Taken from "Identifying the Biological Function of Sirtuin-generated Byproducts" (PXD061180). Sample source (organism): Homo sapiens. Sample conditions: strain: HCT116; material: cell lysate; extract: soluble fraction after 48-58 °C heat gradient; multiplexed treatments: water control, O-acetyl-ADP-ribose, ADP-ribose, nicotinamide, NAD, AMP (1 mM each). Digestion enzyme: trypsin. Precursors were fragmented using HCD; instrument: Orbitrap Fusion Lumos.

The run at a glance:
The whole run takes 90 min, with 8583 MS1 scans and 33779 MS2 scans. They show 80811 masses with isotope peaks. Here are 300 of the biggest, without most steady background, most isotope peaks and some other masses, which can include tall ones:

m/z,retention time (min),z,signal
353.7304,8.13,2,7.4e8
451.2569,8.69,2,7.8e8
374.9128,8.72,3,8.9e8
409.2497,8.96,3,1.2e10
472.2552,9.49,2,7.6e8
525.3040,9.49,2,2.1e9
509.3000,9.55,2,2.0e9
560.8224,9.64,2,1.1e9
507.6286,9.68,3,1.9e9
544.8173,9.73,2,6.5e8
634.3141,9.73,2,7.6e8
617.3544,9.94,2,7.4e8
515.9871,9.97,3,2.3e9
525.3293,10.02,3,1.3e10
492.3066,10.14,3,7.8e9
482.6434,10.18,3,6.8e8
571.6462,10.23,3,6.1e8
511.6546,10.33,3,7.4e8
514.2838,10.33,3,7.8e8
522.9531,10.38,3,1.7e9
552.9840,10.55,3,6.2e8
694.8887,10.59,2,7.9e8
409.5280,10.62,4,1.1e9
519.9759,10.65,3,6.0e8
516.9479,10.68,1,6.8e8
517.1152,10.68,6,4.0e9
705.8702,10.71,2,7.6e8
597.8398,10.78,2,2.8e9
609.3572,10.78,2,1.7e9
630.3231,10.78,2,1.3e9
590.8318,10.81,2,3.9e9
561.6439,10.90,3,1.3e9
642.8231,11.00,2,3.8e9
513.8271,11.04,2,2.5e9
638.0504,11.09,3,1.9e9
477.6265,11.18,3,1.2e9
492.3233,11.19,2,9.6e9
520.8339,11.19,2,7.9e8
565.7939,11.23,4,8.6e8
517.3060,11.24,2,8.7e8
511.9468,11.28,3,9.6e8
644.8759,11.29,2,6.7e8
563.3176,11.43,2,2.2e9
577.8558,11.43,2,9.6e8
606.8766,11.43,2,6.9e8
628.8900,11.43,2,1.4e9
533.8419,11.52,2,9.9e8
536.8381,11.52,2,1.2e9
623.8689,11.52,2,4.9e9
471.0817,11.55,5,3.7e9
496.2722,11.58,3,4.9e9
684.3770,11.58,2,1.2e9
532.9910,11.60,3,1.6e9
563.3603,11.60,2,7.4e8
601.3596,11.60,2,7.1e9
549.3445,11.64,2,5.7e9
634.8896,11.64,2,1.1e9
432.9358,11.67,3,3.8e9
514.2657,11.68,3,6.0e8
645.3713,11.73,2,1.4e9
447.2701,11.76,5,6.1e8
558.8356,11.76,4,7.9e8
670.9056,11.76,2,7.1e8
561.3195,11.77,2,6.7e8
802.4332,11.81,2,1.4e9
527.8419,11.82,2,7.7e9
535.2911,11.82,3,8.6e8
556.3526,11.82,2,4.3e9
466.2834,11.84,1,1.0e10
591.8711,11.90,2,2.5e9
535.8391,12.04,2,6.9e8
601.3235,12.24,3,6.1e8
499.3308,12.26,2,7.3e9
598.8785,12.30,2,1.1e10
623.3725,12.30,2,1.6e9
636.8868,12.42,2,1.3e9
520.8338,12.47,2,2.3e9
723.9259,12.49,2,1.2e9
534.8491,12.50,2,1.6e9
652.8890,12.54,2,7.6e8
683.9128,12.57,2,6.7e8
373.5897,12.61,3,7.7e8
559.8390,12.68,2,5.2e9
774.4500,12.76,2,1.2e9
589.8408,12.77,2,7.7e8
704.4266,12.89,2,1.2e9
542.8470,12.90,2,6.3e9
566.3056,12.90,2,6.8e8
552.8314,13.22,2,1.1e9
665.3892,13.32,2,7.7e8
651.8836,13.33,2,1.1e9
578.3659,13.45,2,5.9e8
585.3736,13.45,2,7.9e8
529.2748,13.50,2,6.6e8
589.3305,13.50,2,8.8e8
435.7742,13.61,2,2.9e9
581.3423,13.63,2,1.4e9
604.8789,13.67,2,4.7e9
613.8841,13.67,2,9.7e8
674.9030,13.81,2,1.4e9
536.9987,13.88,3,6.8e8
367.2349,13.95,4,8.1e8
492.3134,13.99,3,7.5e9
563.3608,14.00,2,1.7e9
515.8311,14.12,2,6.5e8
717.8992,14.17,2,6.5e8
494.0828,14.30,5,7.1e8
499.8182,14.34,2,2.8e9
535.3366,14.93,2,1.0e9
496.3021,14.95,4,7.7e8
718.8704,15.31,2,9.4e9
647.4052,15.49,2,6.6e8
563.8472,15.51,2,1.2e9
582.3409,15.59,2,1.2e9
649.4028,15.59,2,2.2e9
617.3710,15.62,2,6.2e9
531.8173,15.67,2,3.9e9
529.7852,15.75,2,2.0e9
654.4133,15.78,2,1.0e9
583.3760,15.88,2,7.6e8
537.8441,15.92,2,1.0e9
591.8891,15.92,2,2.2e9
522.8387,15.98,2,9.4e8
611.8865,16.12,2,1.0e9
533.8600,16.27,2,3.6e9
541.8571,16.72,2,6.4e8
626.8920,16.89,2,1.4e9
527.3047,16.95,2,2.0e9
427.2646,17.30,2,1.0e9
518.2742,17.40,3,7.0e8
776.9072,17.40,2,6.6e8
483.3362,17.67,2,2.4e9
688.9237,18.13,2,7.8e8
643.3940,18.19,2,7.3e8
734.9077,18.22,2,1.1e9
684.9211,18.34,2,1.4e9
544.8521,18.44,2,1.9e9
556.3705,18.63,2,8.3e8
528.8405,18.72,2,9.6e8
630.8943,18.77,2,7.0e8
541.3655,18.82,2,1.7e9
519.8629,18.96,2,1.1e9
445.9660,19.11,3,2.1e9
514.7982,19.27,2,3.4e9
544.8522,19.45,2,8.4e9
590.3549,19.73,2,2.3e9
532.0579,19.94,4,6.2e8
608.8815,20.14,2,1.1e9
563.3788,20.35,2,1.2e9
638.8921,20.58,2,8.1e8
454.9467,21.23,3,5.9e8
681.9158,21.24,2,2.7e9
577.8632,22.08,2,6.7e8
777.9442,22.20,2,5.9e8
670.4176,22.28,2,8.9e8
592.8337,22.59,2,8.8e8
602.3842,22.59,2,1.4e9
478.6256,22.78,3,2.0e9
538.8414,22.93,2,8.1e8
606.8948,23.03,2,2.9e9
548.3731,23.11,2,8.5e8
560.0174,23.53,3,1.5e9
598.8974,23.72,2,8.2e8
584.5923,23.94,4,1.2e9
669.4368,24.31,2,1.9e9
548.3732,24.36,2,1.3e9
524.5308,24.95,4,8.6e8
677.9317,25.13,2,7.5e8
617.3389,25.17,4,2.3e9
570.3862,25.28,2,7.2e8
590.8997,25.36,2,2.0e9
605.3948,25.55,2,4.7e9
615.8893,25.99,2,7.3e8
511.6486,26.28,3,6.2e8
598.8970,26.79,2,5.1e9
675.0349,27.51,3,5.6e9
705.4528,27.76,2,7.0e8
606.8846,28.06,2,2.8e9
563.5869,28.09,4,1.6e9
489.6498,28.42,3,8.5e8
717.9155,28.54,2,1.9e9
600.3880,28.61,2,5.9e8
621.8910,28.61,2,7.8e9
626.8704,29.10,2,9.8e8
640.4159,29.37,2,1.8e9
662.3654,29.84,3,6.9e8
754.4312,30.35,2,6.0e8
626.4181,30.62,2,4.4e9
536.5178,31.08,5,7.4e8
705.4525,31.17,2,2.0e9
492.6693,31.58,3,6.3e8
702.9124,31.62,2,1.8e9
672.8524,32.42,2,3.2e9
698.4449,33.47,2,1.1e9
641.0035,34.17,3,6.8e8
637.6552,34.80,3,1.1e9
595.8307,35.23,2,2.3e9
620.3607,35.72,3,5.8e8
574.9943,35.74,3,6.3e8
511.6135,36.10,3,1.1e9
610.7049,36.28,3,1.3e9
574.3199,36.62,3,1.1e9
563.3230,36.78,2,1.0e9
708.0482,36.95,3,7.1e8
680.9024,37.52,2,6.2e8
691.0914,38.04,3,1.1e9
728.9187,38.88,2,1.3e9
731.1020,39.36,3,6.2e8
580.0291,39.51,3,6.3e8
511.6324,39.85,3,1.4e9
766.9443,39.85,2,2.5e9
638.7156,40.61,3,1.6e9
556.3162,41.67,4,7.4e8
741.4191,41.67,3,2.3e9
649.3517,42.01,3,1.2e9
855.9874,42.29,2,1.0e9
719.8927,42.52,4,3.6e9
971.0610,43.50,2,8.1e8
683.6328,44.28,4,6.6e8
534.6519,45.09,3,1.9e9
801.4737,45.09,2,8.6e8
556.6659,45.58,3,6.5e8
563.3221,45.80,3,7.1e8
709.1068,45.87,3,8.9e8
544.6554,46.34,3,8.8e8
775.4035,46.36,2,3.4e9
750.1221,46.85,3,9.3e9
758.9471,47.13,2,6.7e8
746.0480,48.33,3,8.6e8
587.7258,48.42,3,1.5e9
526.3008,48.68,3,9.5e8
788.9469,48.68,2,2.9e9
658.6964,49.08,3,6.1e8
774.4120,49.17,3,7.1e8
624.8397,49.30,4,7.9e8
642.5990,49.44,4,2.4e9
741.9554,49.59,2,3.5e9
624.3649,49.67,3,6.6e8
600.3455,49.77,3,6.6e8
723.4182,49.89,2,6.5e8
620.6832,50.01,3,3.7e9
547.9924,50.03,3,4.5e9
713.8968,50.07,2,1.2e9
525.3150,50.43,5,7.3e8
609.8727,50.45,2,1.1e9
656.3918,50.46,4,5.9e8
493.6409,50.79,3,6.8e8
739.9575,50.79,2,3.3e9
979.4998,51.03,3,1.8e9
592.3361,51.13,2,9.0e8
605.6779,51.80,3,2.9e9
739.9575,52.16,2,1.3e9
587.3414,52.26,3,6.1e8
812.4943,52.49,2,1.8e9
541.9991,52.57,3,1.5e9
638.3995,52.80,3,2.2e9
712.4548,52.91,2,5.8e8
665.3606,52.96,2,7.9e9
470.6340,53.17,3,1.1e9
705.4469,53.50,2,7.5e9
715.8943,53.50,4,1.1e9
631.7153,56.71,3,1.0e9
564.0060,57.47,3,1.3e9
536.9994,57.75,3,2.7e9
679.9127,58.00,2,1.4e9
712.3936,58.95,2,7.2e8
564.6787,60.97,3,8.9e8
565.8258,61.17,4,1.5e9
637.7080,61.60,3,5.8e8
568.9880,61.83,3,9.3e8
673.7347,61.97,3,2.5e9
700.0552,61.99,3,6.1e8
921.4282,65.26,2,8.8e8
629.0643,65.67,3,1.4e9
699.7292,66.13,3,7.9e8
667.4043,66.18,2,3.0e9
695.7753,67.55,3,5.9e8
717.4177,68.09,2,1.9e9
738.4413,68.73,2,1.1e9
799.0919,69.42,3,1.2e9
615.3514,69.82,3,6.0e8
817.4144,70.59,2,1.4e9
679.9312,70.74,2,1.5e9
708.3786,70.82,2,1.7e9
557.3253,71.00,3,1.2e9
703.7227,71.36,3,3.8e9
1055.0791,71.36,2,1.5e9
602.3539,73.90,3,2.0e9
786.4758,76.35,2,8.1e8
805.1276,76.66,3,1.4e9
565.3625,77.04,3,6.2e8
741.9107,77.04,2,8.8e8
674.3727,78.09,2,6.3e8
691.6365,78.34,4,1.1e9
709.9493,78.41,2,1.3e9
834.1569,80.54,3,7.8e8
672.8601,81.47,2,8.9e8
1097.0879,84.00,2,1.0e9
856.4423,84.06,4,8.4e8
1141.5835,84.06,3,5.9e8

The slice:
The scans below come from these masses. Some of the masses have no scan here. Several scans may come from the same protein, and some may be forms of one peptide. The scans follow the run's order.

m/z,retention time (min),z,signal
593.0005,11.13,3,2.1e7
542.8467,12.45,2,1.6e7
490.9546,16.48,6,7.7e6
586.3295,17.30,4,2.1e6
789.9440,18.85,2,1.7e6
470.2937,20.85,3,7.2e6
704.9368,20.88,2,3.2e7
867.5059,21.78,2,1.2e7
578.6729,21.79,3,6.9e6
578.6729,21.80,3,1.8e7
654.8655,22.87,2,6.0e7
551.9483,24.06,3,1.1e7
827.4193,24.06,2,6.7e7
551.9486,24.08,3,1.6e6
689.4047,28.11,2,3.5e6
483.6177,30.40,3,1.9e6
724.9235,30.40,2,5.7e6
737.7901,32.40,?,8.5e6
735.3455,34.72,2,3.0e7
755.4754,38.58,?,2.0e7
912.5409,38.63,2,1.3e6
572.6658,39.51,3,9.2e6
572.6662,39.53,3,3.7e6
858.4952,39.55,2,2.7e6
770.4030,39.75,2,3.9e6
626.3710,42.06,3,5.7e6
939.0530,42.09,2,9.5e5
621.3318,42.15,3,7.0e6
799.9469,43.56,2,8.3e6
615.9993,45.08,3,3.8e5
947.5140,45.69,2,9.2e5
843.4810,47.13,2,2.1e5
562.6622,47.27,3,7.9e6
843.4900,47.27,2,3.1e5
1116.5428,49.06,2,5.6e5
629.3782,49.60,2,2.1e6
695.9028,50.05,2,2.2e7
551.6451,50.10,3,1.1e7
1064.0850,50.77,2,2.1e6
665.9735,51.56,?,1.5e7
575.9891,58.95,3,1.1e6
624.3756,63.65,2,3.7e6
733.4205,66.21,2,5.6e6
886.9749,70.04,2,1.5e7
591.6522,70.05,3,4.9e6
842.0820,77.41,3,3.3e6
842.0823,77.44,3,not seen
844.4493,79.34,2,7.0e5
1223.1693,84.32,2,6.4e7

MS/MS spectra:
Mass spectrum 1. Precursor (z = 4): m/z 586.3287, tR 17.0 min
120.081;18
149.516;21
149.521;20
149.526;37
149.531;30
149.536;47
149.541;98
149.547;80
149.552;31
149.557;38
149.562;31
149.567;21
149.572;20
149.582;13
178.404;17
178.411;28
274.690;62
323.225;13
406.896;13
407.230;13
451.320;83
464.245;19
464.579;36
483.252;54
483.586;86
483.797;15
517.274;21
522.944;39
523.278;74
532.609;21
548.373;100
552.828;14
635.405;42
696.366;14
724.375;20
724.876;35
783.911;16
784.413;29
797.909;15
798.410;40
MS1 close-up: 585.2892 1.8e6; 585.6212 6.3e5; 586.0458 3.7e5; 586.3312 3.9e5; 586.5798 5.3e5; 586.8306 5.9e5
Candidates, best first: {"[TMTpro]-K[TMTpro]NDHDGDGFISPK[TMTpro]": "99%"}
Protein: Peptidyl-prolyl cis-trans isomerase FKBP7 (FKBP7, Q9Y680)
Peak assignments: 548.373 (y2); 483.586 (b8(3+) iso1); 451.320 (y1); 274.690 (y2(2+)); 483.252 (b8(3+)); 635.405 (y3); 724.876 (b8(2+) iso1); 724.375 (b8(2+)); 464.245 (b7(3+)); 120.081 (F immonium); 483.797 (b3(2+)); 797.909 (b9(2+)); 407.230 (b5(3+) iso1); 406.896 (b5(3+))

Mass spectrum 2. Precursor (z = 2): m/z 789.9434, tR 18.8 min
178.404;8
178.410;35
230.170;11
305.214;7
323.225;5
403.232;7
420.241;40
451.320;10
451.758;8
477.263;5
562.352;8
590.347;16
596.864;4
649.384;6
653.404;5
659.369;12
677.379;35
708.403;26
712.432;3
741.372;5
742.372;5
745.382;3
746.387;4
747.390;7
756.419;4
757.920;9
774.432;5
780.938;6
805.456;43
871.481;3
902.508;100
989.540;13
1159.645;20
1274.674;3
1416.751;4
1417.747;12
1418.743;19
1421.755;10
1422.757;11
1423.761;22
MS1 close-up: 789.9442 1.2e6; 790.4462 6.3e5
Candidates, best first: {"[TMTpro]-N[Deamidated]GLSPPPC[Carbamidomethyl]K[TMTpro]": "99%"}
Protein: Epithelial splicing regulatory protein 1 (ESRP1, Q6NXG1)
Peak assignments: 902.508 (y5); 805.456 (y4); 420.241 (b1); 677.379 (b4); 708.403 (y3); 1159.645 (y8); 590.347 (b3); 989.540 (y6); 659.369 (b4-H2O); 451.320 (y1); 451.758 (y5(2+)); 562.352 (a3); 305.214 (cleaved tag); 403.232 (y4(2+)); 780.938 (precursor-H2O(2+)); 649.384 (a4); 477.263 (b2); 774.432 (b5); 756.419 (b5-H2O); 871.481 (b6)

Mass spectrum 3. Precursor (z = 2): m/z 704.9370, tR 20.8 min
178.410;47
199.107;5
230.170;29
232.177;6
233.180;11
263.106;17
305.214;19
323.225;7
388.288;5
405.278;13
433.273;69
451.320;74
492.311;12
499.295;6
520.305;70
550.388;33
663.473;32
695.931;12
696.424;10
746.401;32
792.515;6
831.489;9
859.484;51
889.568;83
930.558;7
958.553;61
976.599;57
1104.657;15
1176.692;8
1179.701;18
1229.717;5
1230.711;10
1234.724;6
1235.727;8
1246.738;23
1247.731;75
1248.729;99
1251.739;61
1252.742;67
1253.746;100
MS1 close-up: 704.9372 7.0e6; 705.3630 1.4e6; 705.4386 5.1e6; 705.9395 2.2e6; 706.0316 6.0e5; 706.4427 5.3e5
Candidates, best first: {"[TMTpro]-QSPELVK[TMTpro]": "99%"}
Protein: Protein OS-9 (OS9, Q13438)
Peak assignments: 889.568 (y5); 451.320 (y1); 520.305 (b2); 433.273 (b1); 958.553 (b6); 976.599 (y6); 859.484 (b5); 550.388 (y2); 746.401 (b4); 663.473 (y3); 305.214 (cleaved tag); 405.278 (a1); 695.931 (precursor-H2O(2+)); 492.311 (a2); 696.424 (precursor-NH3(2+)); 831.489 (a5); 930.558 (a6); 792.515 (y4)

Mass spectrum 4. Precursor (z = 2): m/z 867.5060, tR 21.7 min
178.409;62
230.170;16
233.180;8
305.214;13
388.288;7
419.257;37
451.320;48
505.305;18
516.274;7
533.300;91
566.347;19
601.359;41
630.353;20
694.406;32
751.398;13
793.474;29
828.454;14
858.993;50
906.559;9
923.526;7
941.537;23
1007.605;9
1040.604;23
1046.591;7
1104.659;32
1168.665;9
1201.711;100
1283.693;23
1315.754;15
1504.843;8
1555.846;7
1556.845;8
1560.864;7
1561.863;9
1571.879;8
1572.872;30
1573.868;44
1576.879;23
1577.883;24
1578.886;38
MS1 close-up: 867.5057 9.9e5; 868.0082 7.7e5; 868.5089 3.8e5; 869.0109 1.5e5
Candidates, best first: {"[TMTpro]-NNPPTIVQDK[TMTpro]": "99%"}
Protein: TOM1-like protein 2 (TOM1L2, Q6ZVM7)
Peak assignments: 1201.711 (y8); 533.300 (b2); 858.993 (precursor-NH3(2+)); 451.320 (y1); 601.359 (y8(2+)); 419.257 (b1); 1104.659 (y7); 694.406 (y3); 793.474 (y4); 1040.604 (b7); 941.537 (b6); 1283.693 (b9); 630.353 (b3); 566.347 (y2); 505.305 (a2); 1315.754 (y9); 828.454 (b5); 305.214 (cleaved tag); 906.559 (y5); 1007.605 (y6); 1168.665 (b8); 516.274 (b2-NH3); 923.526 (b6-H2O)

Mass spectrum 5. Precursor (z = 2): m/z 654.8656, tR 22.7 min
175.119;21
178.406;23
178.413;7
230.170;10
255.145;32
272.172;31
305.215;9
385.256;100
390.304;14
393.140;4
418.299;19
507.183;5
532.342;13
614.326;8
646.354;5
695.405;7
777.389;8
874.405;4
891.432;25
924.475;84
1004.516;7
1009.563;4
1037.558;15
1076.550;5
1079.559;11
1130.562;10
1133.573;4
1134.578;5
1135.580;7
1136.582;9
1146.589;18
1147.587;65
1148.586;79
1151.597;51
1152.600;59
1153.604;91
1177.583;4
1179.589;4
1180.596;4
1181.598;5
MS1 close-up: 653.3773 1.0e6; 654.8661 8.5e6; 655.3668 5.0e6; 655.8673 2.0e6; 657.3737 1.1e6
Candidates, best first: {"[TMTpro]-INYGGDIPR": "99%"}
Protein: SEC14-like protein 2 (SEC14L2, O76054)
Peak assignments: 385.256 (y3); 924.475 (b6); 255.145 (y2-NH3); 272.172 (y2); 891.432 (y8); 175.119 (y1); 418.299 (b1); 1037.558 (b7); 390.304 (a1); 532.342 (b2); 305.215 (cleaved tag); 777.389 (y7); 614.326 (y6); 695.405 (b3); 646.354 (precursor-NH3(2+)); 874.405 (y8-NH3); 393.140 (int YGGD); 1009.563 (a7)

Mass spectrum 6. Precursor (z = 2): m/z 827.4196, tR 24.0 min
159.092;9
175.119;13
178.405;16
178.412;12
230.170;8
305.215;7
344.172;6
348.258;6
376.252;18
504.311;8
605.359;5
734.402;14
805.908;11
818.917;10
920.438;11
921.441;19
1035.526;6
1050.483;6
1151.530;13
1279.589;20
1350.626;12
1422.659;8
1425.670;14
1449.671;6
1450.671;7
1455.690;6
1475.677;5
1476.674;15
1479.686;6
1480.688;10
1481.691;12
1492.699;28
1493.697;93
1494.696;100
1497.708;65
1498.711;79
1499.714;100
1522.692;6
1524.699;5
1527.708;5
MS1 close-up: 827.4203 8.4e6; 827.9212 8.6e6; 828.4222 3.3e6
Candidates, best first: {"[TMTpro]-AQTEWNTGTWR": "90%"}
Protein: Secretory carrier-associated membrane protein 4 (SCAMP4, Q969E2)
Peak assignments: 376.252 (b1); 734.402 (b4); 175.119 (y1); 920.438 (y7); 159.092 (W immonium); 504.311 (b2); 305.215 (cleaved tag); 344.172 (y2-NH3); 348.258 (a1); 605.359 (b3)

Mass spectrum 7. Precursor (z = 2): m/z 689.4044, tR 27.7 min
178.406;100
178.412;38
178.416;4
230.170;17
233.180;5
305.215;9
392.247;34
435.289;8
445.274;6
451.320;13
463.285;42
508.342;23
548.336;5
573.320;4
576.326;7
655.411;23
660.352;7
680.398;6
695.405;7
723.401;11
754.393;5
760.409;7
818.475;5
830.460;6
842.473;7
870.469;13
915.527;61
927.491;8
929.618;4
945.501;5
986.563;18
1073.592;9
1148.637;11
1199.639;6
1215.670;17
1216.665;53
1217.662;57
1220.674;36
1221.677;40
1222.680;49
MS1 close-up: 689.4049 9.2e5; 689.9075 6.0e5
Candidates, best first: {"[TMTpro]-SAPYFGK[TMTpro]": "99%"}
Protein: NADH dehydrogenase [ubiquinone] 1 alpha subcomplex assembly factor 2 (NDUFAF2, Q8N183)
Peak assignments: 915.527 (y5); 463.285 (b2); 392.247 (b1); 655.411 (y3); 508.342 (y2); 986.563 (y6); 451.320 (y1); 870.469 (b5); 723.401 (b4); 305.215 (cleaved tag); 435.289 (a2); 927.491 (b6); 842.473 (a5); 695.405 (a4); 445.274 (b2-H2O); 680.398 (precursor-H2O(2+)); 818.475 (y4)

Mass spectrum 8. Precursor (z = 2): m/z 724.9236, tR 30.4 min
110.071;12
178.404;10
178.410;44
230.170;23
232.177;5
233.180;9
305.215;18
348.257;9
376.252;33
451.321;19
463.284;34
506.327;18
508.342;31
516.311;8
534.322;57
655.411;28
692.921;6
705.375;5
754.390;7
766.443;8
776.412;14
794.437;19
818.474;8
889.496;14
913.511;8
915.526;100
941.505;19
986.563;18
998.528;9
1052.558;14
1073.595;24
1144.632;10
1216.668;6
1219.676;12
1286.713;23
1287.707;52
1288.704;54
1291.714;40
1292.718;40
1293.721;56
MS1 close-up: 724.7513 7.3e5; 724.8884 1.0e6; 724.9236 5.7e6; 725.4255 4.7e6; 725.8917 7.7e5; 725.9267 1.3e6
Against scan 7, this peptide measures about 71.04 Da heavier. The peaks in common include scan 7's y1, y2, y3, y4, y5 and y6. Shifted by that mass: scan 7's b1 to 463.284 (b2 here), b2 to 534.322 (b3 here), b4 to 794.437 (b5 here), b5 to 941.505 (b6 here), b6 to 998.528 (b7 here).
Candidates, best first: {"[TMTpro]-ASAPYFGK[TMTpro]": "99%"}
Protein: NADH dehydrogenase [ubiquinone] 1 alpha subcomplex assembly factor 2 (NDUFAF2, Q8N183)
Peak assignments: 915.526 (y5); 534.322 (b3); 463.284 (b2); 376.252 (b1); 508.342 (y2); 655.411 (y3); 1073.595 (y7); 794.437 (b5); 941.505 (b6); 451.321 (y1); 986.563 (y6); 305.215 (cleaved tag); 506.327 (a3); 348.257 (a1); 998.528 (b7); 516.311 (b3-H2O); 818.474 (y4); 766.443 (a5); 913.511 (a6)

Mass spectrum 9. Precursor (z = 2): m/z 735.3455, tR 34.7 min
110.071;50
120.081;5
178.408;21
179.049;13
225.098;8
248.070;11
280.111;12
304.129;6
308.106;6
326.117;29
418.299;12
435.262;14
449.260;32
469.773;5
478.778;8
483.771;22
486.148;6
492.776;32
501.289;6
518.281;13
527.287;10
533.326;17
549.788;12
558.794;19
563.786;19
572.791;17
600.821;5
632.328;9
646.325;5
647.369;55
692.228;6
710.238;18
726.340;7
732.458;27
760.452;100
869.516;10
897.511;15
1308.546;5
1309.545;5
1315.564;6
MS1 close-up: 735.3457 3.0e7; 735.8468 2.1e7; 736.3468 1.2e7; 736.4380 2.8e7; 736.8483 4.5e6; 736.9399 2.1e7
Candidates, best first: {"[TMTpro]-LDNLHSC[Carbamidomethyl]FC[Carbamidomethyl]": "99%"}
Protein: Aspartyl aminopeptidase (DNPEP, Q9ULA0)
Peak assignments: 760.452 (b4); 647.369 (b3); 110.071 (H immonium); 449.260 (b5(2+)); 492.776 (b6(2+)); 326.117 (y2); 732.458 (a4); 483.771 (b6-H2O(2+)); 563.786 (b7-H2O(2+)); 710.238 (y5); 572.791 (b7(2+)); 533.326 (b2); 897.511 (b5); 179.049 (y1); 418.299 (b1); 248.070 (int SC[Carbamidomethyl]); 869.516 (a5); 225.098 (int HS); 726.340 (precursor-H2O(2+)); 692.228 (y5-H2O); 308.106 (y2-H2O); 486.148 (y3); 646.325 (b8(2+)); 120.081 (F immonium)

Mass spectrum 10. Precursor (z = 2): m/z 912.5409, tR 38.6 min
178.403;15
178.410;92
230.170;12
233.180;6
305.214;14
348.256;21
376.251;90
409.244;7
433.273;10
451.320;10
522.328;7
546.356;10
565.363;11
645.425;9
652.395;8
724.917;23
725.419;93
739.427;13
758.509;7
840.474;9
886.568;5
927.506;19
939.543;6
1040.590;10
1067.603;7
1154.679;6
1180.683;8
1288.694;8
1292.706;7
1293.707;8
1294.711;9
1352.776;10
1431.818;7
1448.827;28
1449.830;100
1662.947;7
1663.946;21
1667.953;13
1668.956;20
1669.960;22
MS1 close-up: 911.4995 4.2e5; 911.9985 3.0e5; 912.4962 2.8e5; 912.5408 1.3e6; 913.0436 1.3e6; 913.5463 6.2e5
Candidates, best first: {"[TMTpro]-APPTLLSTSSGGK[TMTpro]": "99%"}
Protein: Smoothelin (SMTN, P53814)
Peak assignments: 376.251 (b1); 1448.827 (y12); 724.917 (y12(2+)); 348.256 (a1); 927.506 (y7); 305.214 (cleaved tag); 739.427 (y5); 565.363 (y3); 1040.590 (y8); 451.320 (y1); 840.474 (y6); 652.395 (y4); 522.328 (int PPTLL); 409.244 (int PPTL); 1154.679 (b9-H2O)

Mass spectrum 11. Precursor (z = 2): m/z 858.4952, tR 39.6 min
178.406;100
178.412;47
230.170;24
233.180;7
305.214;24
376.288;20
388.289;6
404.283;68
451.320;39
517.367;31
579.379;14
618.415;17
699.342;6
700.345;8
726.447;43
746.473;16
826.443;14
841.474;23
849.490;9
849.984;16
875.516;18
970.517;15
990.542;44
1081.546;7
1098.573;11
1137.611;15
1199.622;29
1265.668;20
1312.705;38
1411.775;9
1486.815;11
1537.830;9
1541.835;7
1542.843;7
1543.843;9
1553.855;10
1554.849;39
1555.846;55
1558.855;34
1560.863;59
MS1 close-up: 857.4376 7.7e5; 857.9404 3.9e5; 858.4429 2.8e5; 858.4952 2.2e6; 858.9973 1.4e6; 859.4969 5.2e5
Candidates, best first: {"[TMTpro]-VLTQEDFQK[TMTpro]": "99%"}
Protein: Protein SDA1 homolog (SDAD1, Q9NVU7)
Peak assignments: 404.283 (b1); 990.542 (b6); 726.447 (y3); 451.320 (y1); 1312.705 (y8); 517.367 (b2); 1199.622 (y7); 305.214 (cleaved tag); 841.474 (y4); 1265.668 (b8); 376.288 (a1); 875.516 (b5); 618.415 (b3); 746.473 (b4); 849.984 (precursor-NH3(2+)); 970.517 (y5); 1137.611 (b7); 579.379 (y2); 1098.573 (y6); 849.490 (precursor-H2O(2+)); 1081.546 (y6-NH3)

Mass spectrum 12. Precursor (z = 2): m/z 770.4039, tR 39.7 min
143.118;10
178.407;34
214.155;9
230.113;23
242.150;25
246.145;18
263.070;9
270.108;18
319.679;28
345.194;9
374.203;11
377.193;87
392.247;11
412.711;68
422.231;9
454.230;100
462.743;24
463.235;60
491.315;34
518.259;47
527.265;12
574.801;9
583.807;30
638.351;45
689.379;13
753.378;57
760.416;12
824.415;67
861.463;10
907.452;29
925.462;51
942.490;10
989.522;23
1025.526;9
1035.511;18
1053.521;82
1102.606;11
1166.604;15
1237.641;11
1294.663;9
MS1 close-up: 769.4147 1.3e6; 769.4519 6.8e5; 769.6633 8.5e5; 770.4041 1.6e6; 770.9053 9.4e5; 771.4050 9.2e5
Candidates, best first: {"[TMTpro]-SVM[Oxidation]DATQIAGLN": "99%"}
Protein: Heat shock 70 kDa protein 4 (HSPA4, P34932)
Peak assignments: 1053.521 (b7); 824.415 (b5); 753.378 (b4); 925.462 (b6); 638.351 (b3); 491.315 (b2); 907.452 (b6-H2O); 242.150 (int IAG); 989.522 (b7-CH4SO); 246.145 (y2); 1035.511 (b7-H2O); 1166.604 (b8); 689.379 (b4-CH4SO); 760.416 (b5-CH4SO); 392.247 (b1); 1102.606 (b8-CH4SO); 374.203 (y4); 1237.641 (b9); 861.463 (b6-CH4SO); 1025.526 (a7); 1294.663 (b10)

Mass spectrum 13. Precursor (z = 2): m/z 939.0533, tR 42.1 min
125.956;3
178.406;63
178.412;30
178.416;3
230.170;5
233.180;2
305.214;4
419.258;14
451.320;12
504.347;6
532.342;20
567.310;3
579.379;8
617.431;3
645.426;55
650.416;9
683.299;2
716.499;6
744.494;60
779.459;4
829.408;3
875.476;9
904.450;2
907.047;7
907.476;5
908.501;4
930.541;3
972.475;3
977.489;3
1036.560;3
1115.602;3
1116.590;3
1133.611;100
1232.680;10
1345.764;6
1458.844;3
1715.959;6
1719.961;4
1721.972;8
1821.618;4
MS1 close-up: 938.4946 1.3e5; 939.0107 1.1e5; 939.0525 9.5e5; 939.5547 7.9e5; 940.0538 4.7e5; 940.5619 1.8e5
Candidates, best first: {"[TMTpro]-NILVPGAEEAQK[TMTpro]": "99%"}
Protein: Protein OS-9 (OS9, Q13438)
Peak assignments: 1133.611 (y8); 744.494 (b4); 645.426 (b3); 532.342 (b2); 419.258 (b1); 451.320 (y1); 1232.680 (y9); 650.416 (y3); 579.379 (y2); 716.499 (a4); 1345.764 (y10); 504.347 (a2); 779.459 (y4); 305.214 (cleaved tag); 908.501 (y5); 1036.560 (y7); 1115.602 (y8-H2O); 930.541 (precursor-NH3(2+)); 567.310 (y8(2+)); 1116.590 (y8-NH3); 617.431 (a3); 1458.844 (y11)

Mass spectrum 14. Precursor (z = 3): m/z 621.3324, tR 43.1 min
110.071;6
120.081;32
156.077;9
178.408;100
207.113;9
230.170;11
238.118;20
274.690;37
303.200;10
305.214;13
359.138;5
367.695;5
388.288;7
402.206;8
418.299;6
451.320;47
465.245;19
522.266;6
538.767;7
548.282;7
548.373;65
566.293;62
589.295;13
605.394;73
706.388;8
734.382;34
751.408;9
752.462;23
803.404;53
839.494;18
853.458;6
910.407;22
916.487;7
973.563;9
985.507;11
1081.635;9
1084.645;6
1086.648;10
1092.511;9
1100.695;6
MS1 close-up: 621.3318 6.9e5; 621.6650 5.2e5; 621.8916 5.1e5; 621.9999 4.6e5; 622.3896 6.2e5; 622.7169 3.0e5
Candidates, best first: {"[TMTpro]-C[Carbamidomethyl]TP[Oxidation]AC[Carbamidomethyl]ISFGPK[TMTpro]": "65%"}
Protein: Heat shock 70 kDa protein 4 (HSPA4, P34932), if the peptide is right
Peak assignments: 605.394 (y3); 548.373 (y2); 566.293 (b2); 451.320 (y1); 274.690 (y2(2+)); 120.081 (F immonium); 752.462 (y4); 910.407 (b5); 465.245 (b1); 839.494 (y5); 305.214 (cleaved tag); 303.200 (y3(2+)); 1092.511 (b7-H2O); 548.282 (b2-H2O)

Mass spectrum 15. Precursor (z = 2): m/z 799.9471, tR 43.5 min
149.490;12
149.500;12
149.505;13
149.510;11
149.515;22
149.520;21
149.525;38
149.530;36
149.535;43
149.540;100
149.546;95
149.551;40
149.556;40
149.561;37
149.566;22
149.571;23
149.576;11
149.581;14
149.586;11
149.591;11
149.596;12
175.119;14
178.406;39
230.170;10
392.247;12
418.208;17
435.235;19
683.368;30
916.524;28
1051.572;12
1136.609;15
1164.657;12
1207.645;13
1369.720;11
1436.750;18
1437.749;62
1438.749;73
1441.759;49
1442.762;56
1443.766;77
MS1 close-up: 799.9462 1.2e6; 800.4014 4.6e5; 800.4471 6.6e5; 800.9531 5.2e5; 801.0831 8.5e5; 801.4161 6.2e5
Candidates, best first: {"[TMTpro]-SAGYPGTLIPYR": "90%"}
Protein: Dehydrogenase/reductase SDR family member 11 (DHRS11, Q6UWP2)
Peak assignments: 683.368 (b4); 916.524 (y8); 435.235 (y3); 418.208 (y3-NH3); 1136.609 (y10); 175.119 (y1); 1207.645 (y11); 1051.572 (b8); 1164.657 (b9); 392.247 (b1)

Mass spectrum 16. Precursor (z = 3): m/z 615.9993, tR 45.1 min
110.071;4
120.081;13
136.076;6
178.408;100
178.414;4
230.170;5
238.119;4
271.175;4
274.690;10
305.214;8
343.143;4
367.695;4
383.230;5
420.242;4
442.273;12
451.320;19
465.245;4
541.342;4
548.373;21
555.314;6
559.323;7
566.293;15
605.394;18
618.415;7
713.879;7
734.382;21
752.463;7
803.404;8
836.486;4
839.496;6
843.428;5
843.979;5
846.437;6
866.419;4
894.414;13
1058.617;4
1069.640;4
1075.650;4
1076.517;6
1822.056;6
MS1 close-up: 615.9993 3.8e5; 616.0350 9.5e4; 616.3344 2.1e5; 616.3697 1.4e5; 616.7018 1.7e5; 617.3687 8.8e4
Candidates, best first: {"[TMTpro]-C[Carbamidomethyl]TPAC[Carbamidomethyl]ISFGPK[TMTpro]": "99%"}
Protein: Heat shock 70 kDa protein 4 (HSPA4, P34932)
Peak assignments: 734.382 (b4); 548.373 (y2); 451.320 (y1); 605.394 (y3); 566.293 (b2); 120.081 (F immonium); 894.414 (b5); 274.690 (y2(2+)); 305.214 (cleaved tag); 752.463 (y4); 839.496 (y5); 1076.517 (b7-H2O); 465.245 (b1); 866.419 (a5)

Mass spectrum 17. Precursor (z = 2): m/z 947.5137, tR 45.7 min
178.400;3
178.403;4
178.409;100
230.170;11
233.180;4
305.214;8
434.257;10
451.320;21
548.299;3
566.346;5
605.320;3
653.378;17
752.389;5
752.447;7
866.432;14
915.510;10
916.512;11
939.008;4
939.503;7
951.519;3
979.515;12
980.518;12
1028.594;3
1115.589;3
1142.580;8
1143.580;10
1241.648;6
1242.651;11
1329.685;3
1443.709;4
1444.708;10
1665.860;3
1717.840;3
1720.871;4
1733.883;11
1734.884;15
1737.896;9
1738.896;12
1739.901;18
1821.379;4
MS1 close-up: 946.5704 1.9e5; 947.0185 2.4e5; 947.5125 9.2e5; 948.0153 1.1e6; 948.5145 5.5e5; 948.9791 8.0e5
Candidates, best first: {"[TMTpro]-ENGFNIYVSDK[TMTpro]": "99%"}
Protein: Polypeptide N-acetylgalactosaminyltransferase 10 (GALNT10, Q86SR1)
Peak assignments: 451.320 (y1); 653.378 (y3); 866.432 (b5); 980.518 (b6 iso1); 979.515 (b6); 916.512 (y5 iso1); 434.257 (b1); 1143.580 (b7 iso1); 915.510 (y5); 1142.580 (b7); 305.214 (cleaved tag); 752.447 (y4); 939.503 (precursor-NH3(2+) iso1); 1241.648 (b8); 752.389 (b4); 566.346 (y2); 939.008 (precursor-NH3(2+)); 1443.709 (b10); 605.320 (b3); 548.299 (b2); 951.519 (a6); 1028.594 (y6)

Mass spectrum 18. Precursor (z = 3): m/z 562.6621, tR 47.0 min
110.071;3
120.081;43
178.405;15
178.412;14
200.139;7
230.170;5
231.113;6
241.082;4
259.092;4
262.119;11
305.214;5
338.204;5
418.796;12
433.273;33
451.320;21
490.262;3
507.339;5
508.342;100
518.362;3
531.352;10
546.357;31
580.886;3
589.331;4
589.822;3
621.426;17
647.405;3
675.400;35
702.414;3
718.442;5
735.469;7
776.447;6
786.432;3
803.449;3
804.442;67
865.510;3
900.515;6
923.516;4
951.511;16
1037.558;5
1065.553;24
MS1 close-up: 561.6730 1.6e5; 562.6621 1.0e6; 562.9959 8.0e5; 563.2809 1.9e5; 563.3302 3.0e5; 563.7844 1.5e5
Candidates, best first: {"[TMTpro]-QIEEFNIGK[TMTpro]": "99%"}
Protein: Small ribosomal subunit protein uS9m (MRPS9, P82933)
Peak assignments: 508.342 (y2); 804.442 (b4); 120.081 (F immonium); 675.400 (b3); 433.273 (b1); 546.357 (b2); 1065.553 (b6); 451.320 (y1); 621.426 (y3); 951.511 (b5); 262.119 (int FN); 735.469 (y4); 776.447 (a4); 718.442 (y4-NH3); 305.214 (cleaved tag); 1037.558 (a6); 241.082 (int EE-H2O); 259.092 (int EE); 923.516 (a5); 518.362 (a2); 865.510 (y5-NH3); 786.432 (b4-H2O); 647.405 (a3)

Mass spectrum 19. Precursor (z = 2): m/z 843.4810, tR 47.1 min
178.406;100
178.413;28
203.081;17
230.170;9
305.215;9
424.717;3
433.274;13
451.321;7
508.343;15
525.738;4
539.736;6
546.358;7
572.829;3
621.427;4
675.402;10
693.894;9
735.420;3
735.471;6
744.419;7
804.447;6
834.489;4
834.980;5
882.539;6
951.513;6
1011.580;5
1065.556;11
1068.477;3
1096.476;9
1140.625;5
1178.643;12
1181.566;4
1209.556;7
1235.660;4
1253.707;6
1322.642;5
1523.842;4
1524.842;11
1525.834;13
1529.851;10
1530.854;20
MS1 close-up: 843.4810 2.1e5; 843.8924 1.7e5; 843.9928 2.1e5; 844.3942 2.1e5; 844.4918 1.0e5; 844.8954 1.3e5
The same neutral mass as scan 18, at another charge and at about the same time. The peaks in common include scan 18's b3, b4, b5, b6, y1, y2, y3 and y4.
Candidates, best first: {"[TMTpro]-QIEEFNIGK[TMTpro]": "90%"}
Protein: Small ribosomal subunit protein uS9m (MRPS9, P82933)
Peak assignments: 508.343 (y2); 433.274 (b1); 1178.643 (b7); 1065.556 (b6); 675.402 (b3); 305.215 (cleaved tag); 451.321 (y1); 546.358 (b2); 735.471 (y4); 1253.707 (y8); 804.447 (b4); 951.513 (b5); 882.539 (y5); 1140.625 (y7); 834.980 (precursor-NH3(2+)); 1011.580 (y6); 621.427 (y3); 834.489 (precursor-H2O(2+)); 1235.660 (b8)

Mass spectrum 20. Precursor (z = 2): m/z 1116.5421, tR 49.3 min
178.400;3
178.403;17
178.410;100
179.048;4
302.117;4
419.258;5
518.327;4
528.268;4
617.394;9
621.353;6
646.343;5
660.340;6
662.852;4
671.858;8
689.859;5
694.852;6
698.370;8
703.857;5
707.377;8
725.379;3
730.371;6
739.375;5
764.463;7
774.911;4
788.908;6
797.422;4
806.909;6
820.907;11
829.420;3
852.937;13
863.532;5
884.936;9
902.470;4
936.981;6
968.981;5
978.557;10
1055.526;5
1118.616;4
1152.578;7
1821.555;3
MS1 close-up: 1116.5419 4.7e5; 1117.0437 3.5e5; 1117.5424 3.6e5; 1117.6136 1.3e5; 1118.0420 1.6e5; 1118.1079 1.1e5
Candidates, best first: {"[TMTpro]-NVVFVDM[Oxidation]GHSAYQVSVC[Carbamidomethyl]": "99%"}
Protein: Heat shock 70 kDa protein 4 (HSPA4, P34932)
Peak assignments: 820.907 (b12(2+)); 978.557 (b6); 617.394 (b3); 884.936 (b13(2+)); 764.463 (b4); 660.340 (b9(2+)); 694.852 (b10-H2O(2+)); 730.371 (b11-H2O(2+)); 739.375 (b11(2+)); 419.258 (b1); 968.981 (b15-H2O(2+)); 703.857 (b10(2+)); 863.532 (b5); 518.327 (b2); 1118.616 (b8-CH4SO); 179.048 (y1)

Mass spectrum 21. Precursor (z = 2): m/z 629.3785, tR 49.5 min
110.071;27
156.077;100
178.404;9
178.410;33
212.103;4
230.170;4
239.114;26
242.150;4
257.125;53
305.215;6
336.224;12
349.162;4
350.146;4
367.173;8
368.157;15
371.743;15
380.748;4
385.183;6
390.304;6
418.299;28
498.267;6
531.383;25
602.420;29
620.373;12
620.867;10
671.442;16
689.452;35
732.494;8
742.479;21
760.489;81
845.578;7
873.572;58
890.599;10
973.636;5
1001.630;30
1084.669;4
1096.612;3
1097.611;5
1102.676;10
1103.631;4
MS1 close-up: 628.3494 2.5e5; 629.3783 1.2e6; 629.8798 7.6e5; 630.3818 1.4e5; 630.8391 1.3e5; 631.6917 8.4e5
Candidates, best first: no confident match

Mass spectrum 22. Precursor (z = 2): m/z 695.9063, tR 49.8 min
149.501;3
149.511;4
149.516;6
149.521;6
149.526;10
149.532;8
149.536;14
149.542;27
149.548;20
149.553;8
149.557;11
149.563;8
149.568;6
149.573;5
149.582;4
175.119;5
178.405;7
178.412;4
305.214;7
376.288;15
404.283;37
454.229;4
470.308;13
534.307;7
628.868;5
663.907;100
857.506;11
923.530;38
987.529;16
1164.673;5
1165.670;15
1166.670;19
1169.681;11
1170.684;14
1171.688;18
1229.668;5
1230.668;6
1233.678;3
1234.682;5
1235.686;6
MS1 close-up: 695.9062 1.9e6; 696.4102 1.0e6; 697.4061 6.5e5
Candidates, best first: {"[TMTpro]-VPLQDLM[Oxidation]VR": "90%"}
Protein: Aspartyl aminopeptidase (DNPEP, Q9ULA0)
Peak assignments: 663.907 (precursor-CH4SO(2+)); 923.530 (y8-CH4SO); 404.283 (b1); 987.529 (y8); 376.288 (a1); 470.308 (y4-CH4SO); 857.506 (b5); 534.307 (y4); 305.214 (cleaved tag); 175.119 (y1)

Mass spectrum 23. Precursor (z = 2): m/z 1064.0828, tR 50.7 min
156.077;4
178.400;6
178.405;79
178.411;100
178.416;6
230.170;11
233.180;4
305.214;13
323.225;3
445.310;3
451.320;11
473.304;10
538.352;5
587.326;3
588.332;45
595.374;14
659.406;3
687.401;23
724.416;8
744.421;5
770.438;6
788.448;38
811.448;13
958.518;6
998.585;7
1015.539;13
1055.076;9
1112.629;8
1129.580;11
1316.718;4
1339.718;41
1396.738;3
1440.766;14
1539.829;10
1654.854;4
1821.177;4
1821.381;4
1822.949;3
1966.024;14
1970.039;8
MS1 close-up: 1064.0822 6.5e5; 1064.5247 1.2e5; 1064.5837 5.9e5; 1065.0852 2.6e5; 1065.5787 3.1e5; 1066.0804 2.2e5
Candidates, best first: {"[TMTpro]-PADVTPLNGFSEGSK[TMTpro]": "99%"}
Protein: Microtubule-associated protein 1B (MAP1B, P46821)
Peak assignments: 588.332 (b3); 1339.718 (y10); 788.448 (b5); 687.401 (b4); 1440.766 (y11); 595.374 (y3); 1015.539 (y7); 811.448 (y5); 305.214 (cleaved tag); 1129.580 (y8); 451.320 (y1); 1539.829 (y12); 473.304 (b2); 1055.076 (precursor-H2O(2+)); 1112.629 (b8); 724.416 (y4); 998.585 (b7); 770.438 (b5-H2O); 958.518 (y6); 538.352 (y2); 1316.718 (b10); 1654.854 (y13); 445.310 (a2); 659.406 (a4)

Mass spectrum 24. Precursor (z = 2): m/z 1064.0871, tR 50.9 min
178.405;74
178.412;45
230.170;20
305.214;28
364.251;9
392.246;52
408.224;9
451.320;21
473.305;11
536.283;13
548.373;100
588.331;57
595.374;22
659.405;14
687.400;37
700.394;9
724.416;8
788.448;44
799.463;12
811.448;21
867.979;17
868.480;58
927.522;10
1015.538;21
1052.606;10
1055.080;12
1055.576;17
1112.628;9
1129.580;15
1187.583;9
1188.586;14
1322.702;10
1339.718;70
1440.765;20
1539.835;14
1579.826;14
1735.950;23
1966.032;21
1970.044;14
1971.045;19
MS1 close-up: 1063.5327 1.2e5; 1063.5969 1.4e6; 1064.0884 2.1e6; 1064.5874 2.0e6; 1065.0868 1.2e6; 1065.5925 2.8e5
The same precursor as scan 23 and at about the same time. The peaks in common include scan 23's y3, y4, y5, y7, y8, y10, y11 and y12.
Candidates, best first: {"[TMTpro]-PADVTPLNGFSEGSK[TMTpro]": "99%"}
Protein: Microtubule-associated protein 1B (MAP1B, P46821)
Peak assignments: 1339.718 (y10); 588.331 (b3); 788.448 (b5); 687.400 (b4); 305.214 (cleaved tag); 595.374 (y3); 811.448 (y5); 1015.538 (y7); 451.320 (y1); 1440.765 (y11); 1055.576 (precursor-NH3(2+)); 1129.580 (y8); 659.405 (a4); 1539.835 (y12); 1055.080 (precursor-H2O(2+)); 473.305 (b2); 1322.702 (y10-NH3); 1112.628 (b8); 724.416 (y4)

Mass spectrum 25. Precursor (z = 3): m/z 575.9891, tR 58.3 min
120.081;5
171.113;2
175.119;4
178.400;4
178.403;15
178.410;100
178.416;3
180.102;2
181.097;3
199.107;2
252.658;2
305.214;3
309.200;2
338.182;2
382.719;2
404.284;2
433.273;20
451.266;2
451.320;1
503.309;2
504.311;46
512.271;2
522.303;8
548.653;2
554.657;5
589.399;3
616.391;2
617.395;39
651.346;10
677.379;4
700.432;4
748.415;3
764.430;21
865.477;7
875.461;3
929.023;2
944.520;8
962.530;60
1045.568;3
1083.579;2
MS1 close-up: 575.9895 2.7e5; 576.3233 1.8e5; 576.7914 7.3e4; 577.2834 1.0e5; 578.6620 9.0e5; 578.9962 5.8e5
Candidates, best first: {"[TMTpro]-QALM[Oxidation]PTLEALYR": "99%"}
Protein: Histone acetyltransferase p300 (EP300, Q09472) (or a close relative)
Peak assignments: 962.530 (b6); 504.311 (b2); 617.395 (b3); 764.430 (b4); 433.273 (b1); 651.346 (y5); 944.520 (b6-H2O); 522.303 (y4); 865.477 (y7); 554.657 (precursor-CH4SO(3+)); 175.119 (y1); 700.432 (b4-CH4SO); 589.399 (a3); 1045.568 (y9-CH4SO); 305.214 (cleaved tag); 181.097 (int PT-H2O); 199.107 (int PT); 512.271 (int PTLEA); 338.182 (y2); 382.719 (y6(2+)); 171.113 (int PT-CO); 451.266 (y3)

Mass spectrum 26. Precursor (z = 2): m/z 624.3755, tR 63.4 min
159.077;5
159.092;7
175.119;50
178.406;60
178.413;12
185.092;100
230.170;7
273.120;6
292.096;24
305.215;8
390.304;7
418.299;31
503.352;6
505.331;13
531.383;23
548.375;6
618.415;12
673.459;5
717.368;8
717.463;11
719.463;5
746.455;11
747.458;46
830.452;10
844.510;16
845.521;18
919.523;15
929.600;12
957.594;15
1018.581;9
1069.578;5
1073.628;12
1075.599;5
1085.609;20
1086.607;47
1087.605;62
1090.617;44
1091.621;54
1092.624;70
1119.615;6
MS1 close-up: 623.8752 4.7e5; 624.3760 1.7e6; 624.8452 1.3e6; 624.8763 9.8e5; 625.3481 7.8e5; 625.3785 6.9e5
Candidates, best first: {"[TMTpro]-LLWQIDR": "98%"}
Protein: Heat shock 70 kDa protein 4 (HSPA4, P34932)
Peak assignments: 175.119 (y1); 418.299 (b1); 531.383 (b2); 845.521 (b4); 1073.628 (b6); 717.463 (b3); 830.452 (y6); 717.368 (y5); 305.215 (cleaved tag); 390.304 (a1); 159.092 (W immonium); 273.120 (y2-NH3)

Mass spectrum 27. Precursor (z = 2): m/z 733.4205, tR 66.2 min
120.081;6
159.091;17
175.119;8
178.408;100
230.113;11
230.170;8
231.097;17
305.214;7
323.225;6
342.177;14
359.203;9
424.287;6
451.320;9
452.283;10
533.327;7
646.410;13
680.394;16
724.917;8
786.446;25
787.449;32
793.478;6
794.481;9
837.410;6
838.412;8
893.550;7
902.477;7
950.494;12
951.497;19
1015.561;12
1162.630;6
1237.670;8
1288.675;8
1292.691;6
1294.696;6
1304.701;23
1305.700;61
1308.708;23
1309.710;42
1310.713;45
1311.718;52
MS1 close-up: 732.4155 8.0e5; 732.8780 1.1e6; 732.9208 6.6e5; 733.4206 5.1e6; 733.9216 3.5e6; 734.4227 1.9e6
Candidates, best first: {"[TMTpro]-FLDLVSQPSR": "99%"}
Protein: Glutathione S-transferase theta-2B (GSTT2B, P0CG30) (or a close relative)
Peak assignments: 786.446 (y7); 680.394 (b3); 342.177 (y3-NH3); 452.283 (b1); 359.203 (y3); 175.119 (y1); 305.214 (cleaved tag); 120.081 (F immonium); 793.478 (b4); 424.287 (a1)

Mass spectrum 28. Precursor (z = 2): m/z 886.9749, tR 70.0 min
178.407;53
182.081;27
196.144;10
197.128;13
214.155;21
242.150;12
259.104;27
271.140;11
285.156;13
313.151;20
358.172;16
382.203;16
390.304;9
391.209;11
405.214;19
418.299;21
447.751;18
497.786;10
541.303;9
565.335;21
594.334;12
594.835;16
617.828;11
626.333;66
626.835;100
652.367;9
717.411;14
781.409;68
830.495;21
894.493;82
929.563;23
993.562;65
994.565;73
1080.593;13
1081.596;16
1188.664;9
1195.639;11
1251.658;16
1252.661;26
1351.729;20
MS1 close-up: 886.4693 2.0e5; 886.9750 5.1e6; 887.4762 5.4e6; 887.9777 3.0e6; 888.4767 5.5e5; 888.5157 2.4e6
Candidates, best first: {"[TMTpro]-IM[Oxidation]SELVSNGVQIY": "90%", "[TMTpro]-LM[Oxidation]SELVSNGVQIY": "5%"}
The I/L forms fit the peaks equally well.
Protein: Septin-11 (SEPTIN11, Q9NVA2) (or a close relative)
Peak assignments (first sequence): 894.493 (b5); 994.565 (b6 iso1); 781.409 (b4); 993.562 (b6); 259.104 (int SNG); 182.081 (y1); 929.563 (b6-CH4SO); 565.335 (b2); 830.495 (b5-CH4SO); 418.299 (b1); 405.214 (y3-H2O); 1251.658 (b9); 1081.596 (b7 iso1); 358.172 (int VSNG); 717.411 (b4-CH4SO); 1080.593 (b7); 285.156 (int GVQ); 271.140 (int NGV); 390.304 (a1); 652.367 (b3)

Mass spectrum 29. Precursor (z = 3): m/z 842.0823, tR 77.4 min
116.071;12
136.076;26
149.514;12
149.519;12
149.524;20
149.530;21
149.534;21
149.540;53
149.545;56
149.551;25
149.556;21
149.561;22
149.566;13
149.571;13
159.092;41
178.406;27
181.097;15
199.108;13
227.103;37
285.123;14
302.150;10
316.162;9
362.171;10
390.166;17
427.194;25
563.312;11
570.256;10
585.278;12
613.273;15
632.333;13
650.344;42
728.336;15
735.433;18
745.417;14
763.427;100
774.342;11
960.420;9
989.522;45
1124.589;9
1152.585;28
Candidates, best first: {"[TMTpro]-SGNSLPEYPTVPSYPGSGQWP": "90%"}
Protein: Secretory carrier-associated membrane protein 4 (SCAMP4, Q969E2)
Peak assignments: 763.427 (b5); 989.522 (b7); 650.344 (b4); 159.092 (W immonium); 227.103 (int PE); 1152.585 (b8); 136.076 (Y immonium); 427.194 (int PGSGQ); 735.433 (a5); 390.166 (int PEY); 181.097 (int PT-H2O); 728.336 (y7); 613.273 (y6-H2O); 745.417 (b5-H2O); 199.108 (int PT); 632.333 (b4-H2O); 116.071 (y1); 563.312 (b3); 362.171 (int YPT); 302.150 (y2); 960.420 (y9-H2O); 1124.589 (a8)

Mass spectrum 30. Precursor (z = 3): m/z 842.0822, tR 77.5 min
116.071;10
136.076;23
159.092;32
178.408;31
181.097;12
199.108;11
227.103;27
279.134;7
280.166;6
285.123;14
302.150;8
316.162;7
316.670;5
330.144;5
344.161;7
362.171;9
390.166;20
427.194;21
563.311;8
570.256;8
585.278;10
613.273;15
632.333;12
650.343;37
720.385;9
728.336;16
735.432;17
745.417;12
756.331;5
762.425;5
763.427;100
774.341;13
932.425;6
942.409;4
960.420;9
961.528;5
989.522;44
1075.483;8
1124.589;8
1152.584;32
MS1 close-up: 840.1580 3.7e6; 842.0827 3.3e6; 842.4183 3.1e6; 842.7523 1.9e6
Same precursor as scan 29 and at about the same time. Shared peaks include scan 29's b3, b4, b5, b7, b8, y1, y2 and y7.
Candidates, best first: {"[TMTpro]-SGNSLPEYPTVPSYPGSGQWP": "90%"}
Protein: Secretory carrier-associated membrane protein 4 (SCAMP4, Q969E2)
Peak assignments: 763.427 (b5); 989.522 (b7); 650.343 (b4); 159.092 (W immonium); 1152.584 (b8); 227.103 (int PE); 136.076 (Y immonium); 427.194 (int PGSGQ); 390.166 (int PEY); 735.432 (a5); 728.336 (y7); 613.273 (y6-H2O); 745.417 (b5-H2O); 632.333 (b4-H2O); 181.097 (int PT-H2O); 199.108 (int PT); 116.071 (y1); 960.420 (y9-H2O); 362.171 (int YPT); 563.311 (b3); 1124.589 (a8); 302.150 (y2); 1075.483 (y10); 344.161 (int YPT-H2O); 961.528 (a7)

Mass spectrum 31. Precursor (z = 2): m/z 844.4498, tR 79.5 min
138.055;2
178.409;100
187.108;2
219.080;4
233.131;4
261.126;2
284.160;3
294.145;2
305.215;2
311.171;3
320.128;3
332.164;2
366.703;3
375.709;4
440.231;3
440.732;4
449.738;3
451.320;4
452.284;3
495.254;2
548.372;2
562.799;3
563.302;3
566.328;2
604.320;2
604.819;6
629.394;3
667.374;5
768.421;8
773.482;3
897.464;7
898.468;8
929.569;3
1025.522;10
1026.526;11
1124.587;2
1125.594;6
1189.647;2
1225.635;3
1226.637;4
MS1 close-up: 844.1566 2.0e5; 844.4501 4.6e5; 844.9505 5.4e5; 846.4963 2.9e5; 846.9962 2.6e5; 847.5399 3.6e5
Candidates, best first: {"[TMTpro]-NFTTEQVTAM[Oxidation]LL": "98%"}
Protein: Heat shock 70 kDa protein 4 (HSPA4, P34932)
Peak assignments: 1026.526 (b6 iso1); 1025.522 (b6); 768.421 (b4); 898.468 (b5 iso1); 897.464 (b5); 667.374 (b3); 1226.637 (b8 iso1); 1225.635 (b8); 1124.587 (b7); 566.328 (b2); 305.215 (cleaved tag)

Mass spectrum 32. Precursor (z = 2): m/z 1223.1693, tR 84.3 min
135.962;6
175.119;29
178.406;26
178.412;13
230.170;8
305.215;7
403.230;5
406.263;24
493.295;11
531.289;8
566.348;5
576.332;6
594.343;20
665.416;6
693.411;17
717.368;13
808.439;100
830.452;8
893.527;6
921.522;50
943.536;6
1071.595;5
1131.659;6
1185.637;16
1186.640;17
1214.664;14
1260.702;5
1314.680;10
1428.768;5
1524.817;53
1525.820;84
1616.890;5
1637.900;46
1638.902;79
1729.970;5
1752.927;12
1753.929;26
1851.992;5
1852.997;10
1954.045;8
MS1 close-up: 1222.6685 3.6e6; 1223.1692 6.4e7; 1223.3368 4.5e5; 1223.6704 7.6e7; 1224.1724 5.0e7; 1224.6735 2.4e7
Relative to scan 26, the neutral mass is about 1197.59 Da heavier. Recurring here: that scan's y1, y5 and y6.
Candidates, best first: {"[TMTpro]-TSTVDLPIENQLLWQIDR": "99%"}
Protein: Heat shock 70 kDa protein 4 (HSPA4, P34932)
Peak assignments: 808.439 (b5); 1525.820 (y12 iso1); 1638.902 (y13 iso1); 1524.817 (y12); 921.522 (b6); 1637.900 (y13); 175.119 (y1); 1753.929 (y14 iso1); 406.263 (b1); 594.343 (b3); 693.411 (b4); 1186.640 (y9 iso1); 1185.637 (y9); 1214.664 (precursor-NH3(2+)); 717.368 (y5); 1752.927 (y14); 493.295 (b2); 1314.680 (y10); 830.452 (y6); 531.289 (y4); 305.215 (cleaved tag); 1131.659 (b8); 893.527 (a6); 665.416 (a4); 576.332 (b3-H2O); 943.536 (y7); 1071.595 (y8); 566.348 (a3); 403.230 (y3); 1260.702 (b9); 1851.992 (y15)

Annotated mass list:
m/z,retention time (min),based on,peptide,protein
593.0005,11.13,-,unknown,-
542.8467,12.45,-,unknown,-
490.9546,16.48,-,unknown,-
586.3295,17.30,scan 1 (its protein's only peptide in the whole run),[TMTpro]-K[TMTpro]NDHDGDGFISPK[TMTpro],FKBP7 (rests on one peptide)
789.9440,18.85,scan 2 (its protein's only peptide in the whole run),[TMTpro]-N[Deamidated]GLSPPPC[Carbamidomethyl]K[TMTpro],ESRP1 (rests on one peptide)
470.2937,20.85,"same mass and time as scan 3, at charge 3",[TMTpro]-QSPELVK[TMTpro],OS9
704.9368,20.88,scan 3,[TMTpro]-QSPELVK[TMTpro],OS9
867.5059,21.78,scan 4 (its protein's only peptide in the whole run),[TMTpro]-NNPPTIVQDK[TMTpro],TOM1L2 (rests on one peptide)
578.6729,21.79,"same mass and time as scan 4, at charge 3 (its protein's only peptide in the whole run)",[TMTpro]-NNPPTIVQDK[TMTpro],TOM1L2 (rests on one peptide)
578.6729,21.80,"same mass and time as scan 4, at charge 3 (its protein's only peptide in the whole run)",[TMTpro]-NNPPTIVQDK[TMTpro],TOM1L2 (rests on one peptide)
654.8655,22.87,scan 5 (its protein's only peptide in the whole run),[TMTpro]-INYGGDIPR,SEC14L2 (rests on one peptide)
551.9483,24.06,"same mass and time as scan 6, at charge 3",[TMTpro]-AQTEWNTGTWR,SCAMP4
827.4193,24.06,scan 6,[TMTpro]-AQTEWNTGTWR,SCAMP4
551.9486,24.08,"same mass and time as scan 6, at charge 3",[TMTpro]-AQTEWNTGTWR,SCAMP4
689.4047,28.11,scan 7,[TMTpro]-SAPYFGK[TMTpro],NDUFAF2
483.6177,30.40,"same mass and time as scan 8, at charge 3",[TMTpro]-ASAPYFGK[TMTpro],NDUFAF2
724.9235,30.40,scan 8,[TMTpro]-ASAPYFGK[TMTpro],NDUFAF2
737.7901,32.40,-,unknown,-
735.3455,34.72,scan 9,[TMTpro]-LDNLHSC[Carbamidomethyl]FC[Carbamidomethyl],DNPEP
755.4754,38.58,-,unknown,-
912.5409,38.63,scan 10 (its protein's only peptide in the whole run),[TMTpro]-APPTLLSTSSGGK[TMTpro],SMTN (rests on one peptide)
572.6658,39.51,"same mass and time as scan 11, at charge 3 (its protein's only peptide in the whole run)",[TMTpro]-VLTQEDFQK[TMTpro],SDAD1 (rests on one peptide)
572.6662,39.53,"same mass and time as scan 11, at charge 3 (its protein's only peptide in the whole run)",[TMTpro]-VLTQEDFQK[TMTpro],SDAD1 (rests on one peptide)
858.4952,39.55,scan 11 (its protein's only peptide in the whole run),[TMTpro]-VLTQEDFQK[TMTpro],SDAD1 (rests on one peptide)
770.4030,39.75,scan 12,[TMTpro]-SVM[Oxidation]DATQIAGLN,HSPA4
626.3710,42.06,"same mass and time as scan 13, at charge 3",[TMTpro]-NILVPGAEEAQK[TMTpro],OS9
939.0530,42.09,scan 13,[TMTpro]-NILVPGAEEAQK[TMTpro],OS9
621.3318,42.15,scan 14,[TMTpro]-C[Carbamidomethyl]TP[Oxidation]AC[Carbamidomethyl]ISFGPK[TMTpro] (uncertain),"HSPA4, if the peptide is right"
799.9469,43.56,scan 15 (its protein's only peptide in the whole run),[TMTpro]-SAGYPGTLIPYR,DHRS11 (rests on one peptide)
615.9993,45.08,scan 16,[TMTpro]-C[Carbamidomethyl]TPAC[Carbamidomethyl]ISFGPK[TMTpro],HSPA4
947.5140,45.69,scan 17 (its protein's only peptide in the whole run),[TMTpro]-ENGFNIYVSDK[TMTpro],GALNT10 (rests on one peptide)
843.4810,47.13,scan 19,[TMTpro]-QIEEFNIGK[TMTpro],MRPS9
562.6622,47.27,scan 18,[TMTpro]-QIEEFNIGK[TMTpro],MRPS9
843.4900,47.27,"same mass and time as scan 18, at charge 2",[TMTpro]-QIEEFNIGK[TMTpro],MRPS9
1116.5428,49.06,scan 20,[TMTpro]-NVVFVDM[Oxidation]GHSAYQVSVC[Carbamidomethyl],HSPA4
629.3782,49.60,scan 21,unknown,-
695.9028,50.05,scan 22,[TMTpro]-VPLQDLM[Oxidation]VR,DNPEP
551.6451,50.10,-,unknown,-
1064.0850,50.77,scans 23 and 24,[TMTpro]-PADVTPLNGFSEGSK[TMTpro],MAP1B
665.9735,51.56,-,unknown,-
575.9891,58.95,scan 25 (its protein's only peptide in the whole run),[TMTpro]-QALM[Oxidation]PTLEALYR,EP300 (or a close relative) (rests on one peptide)
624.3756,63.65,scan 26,[TMTpro]-LLWQIDR,HSPA4
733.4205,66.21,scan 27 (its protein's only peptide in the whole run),[TMTpro]-FLDLVSQPSR,GSTT2B (or a close relative) (rests on one peptide)
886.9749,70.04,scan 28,[TMTpro]-IM[Oxidation]SELVSNGVQIY,SEPTIN11 (or a close relative)
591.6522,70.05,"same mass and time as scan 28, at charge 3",[TMTpro]-IM[Oxidation]SELVSNGVQIY,SEPTIN11 (or a close relative)
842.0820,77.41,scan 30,[TMTpro]-SGNSLPEYPTVPSYPGSGQWP,SCAMP4
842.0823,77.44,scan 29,[TMTpro]-SGNSLPEYPTVPSYPGSGQWP,SCAMP4
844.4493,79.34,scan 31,[TMTpro]-NFTTEQVTAM[Oxidation]LL,HSPA4
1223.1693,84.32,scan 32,[TMTpro]-TSTVDLPIENQLLWQIDR,HSPA4

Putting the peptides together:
- Scans 3 and 13: 2 peptides of Protein OS-9 (OS9, Q13438). These scans cover residues 508-514 and 624-635 of its 667 residues.
- Scans 6, 29 and 30: 2 peptides of Secretory carrier-associated membrane protein 4 (SCAMP4, Q969E2). These scans cover residues 186-196 and 209-229 of its 229 residues.
- Scans 7 and 8: 2 peptides of NADH dehydrogenase [ubiquinone] 1 alpha subcomplex assembly factor 2 (NDUFAF2, Q8N183). These scans cover residues 133-140 of its 169 residues.
- Scans 9 and 22: 2 peptides of Aspartyl aminopeptidase (DNPEP, Q9ULA0). These scans cover residues 273-281 and 410-418 of its 485 residues.
- Scans 12, 16, 20, 26, 31 and 32: 6 peptides of Heat shock 70 kDa protein 4 (HSPA4, P34932). These scans cover residues 34-44, 111-122, 155-166, 197-213 and 574-591 of its 840 residues. Scan 14 may belong here too.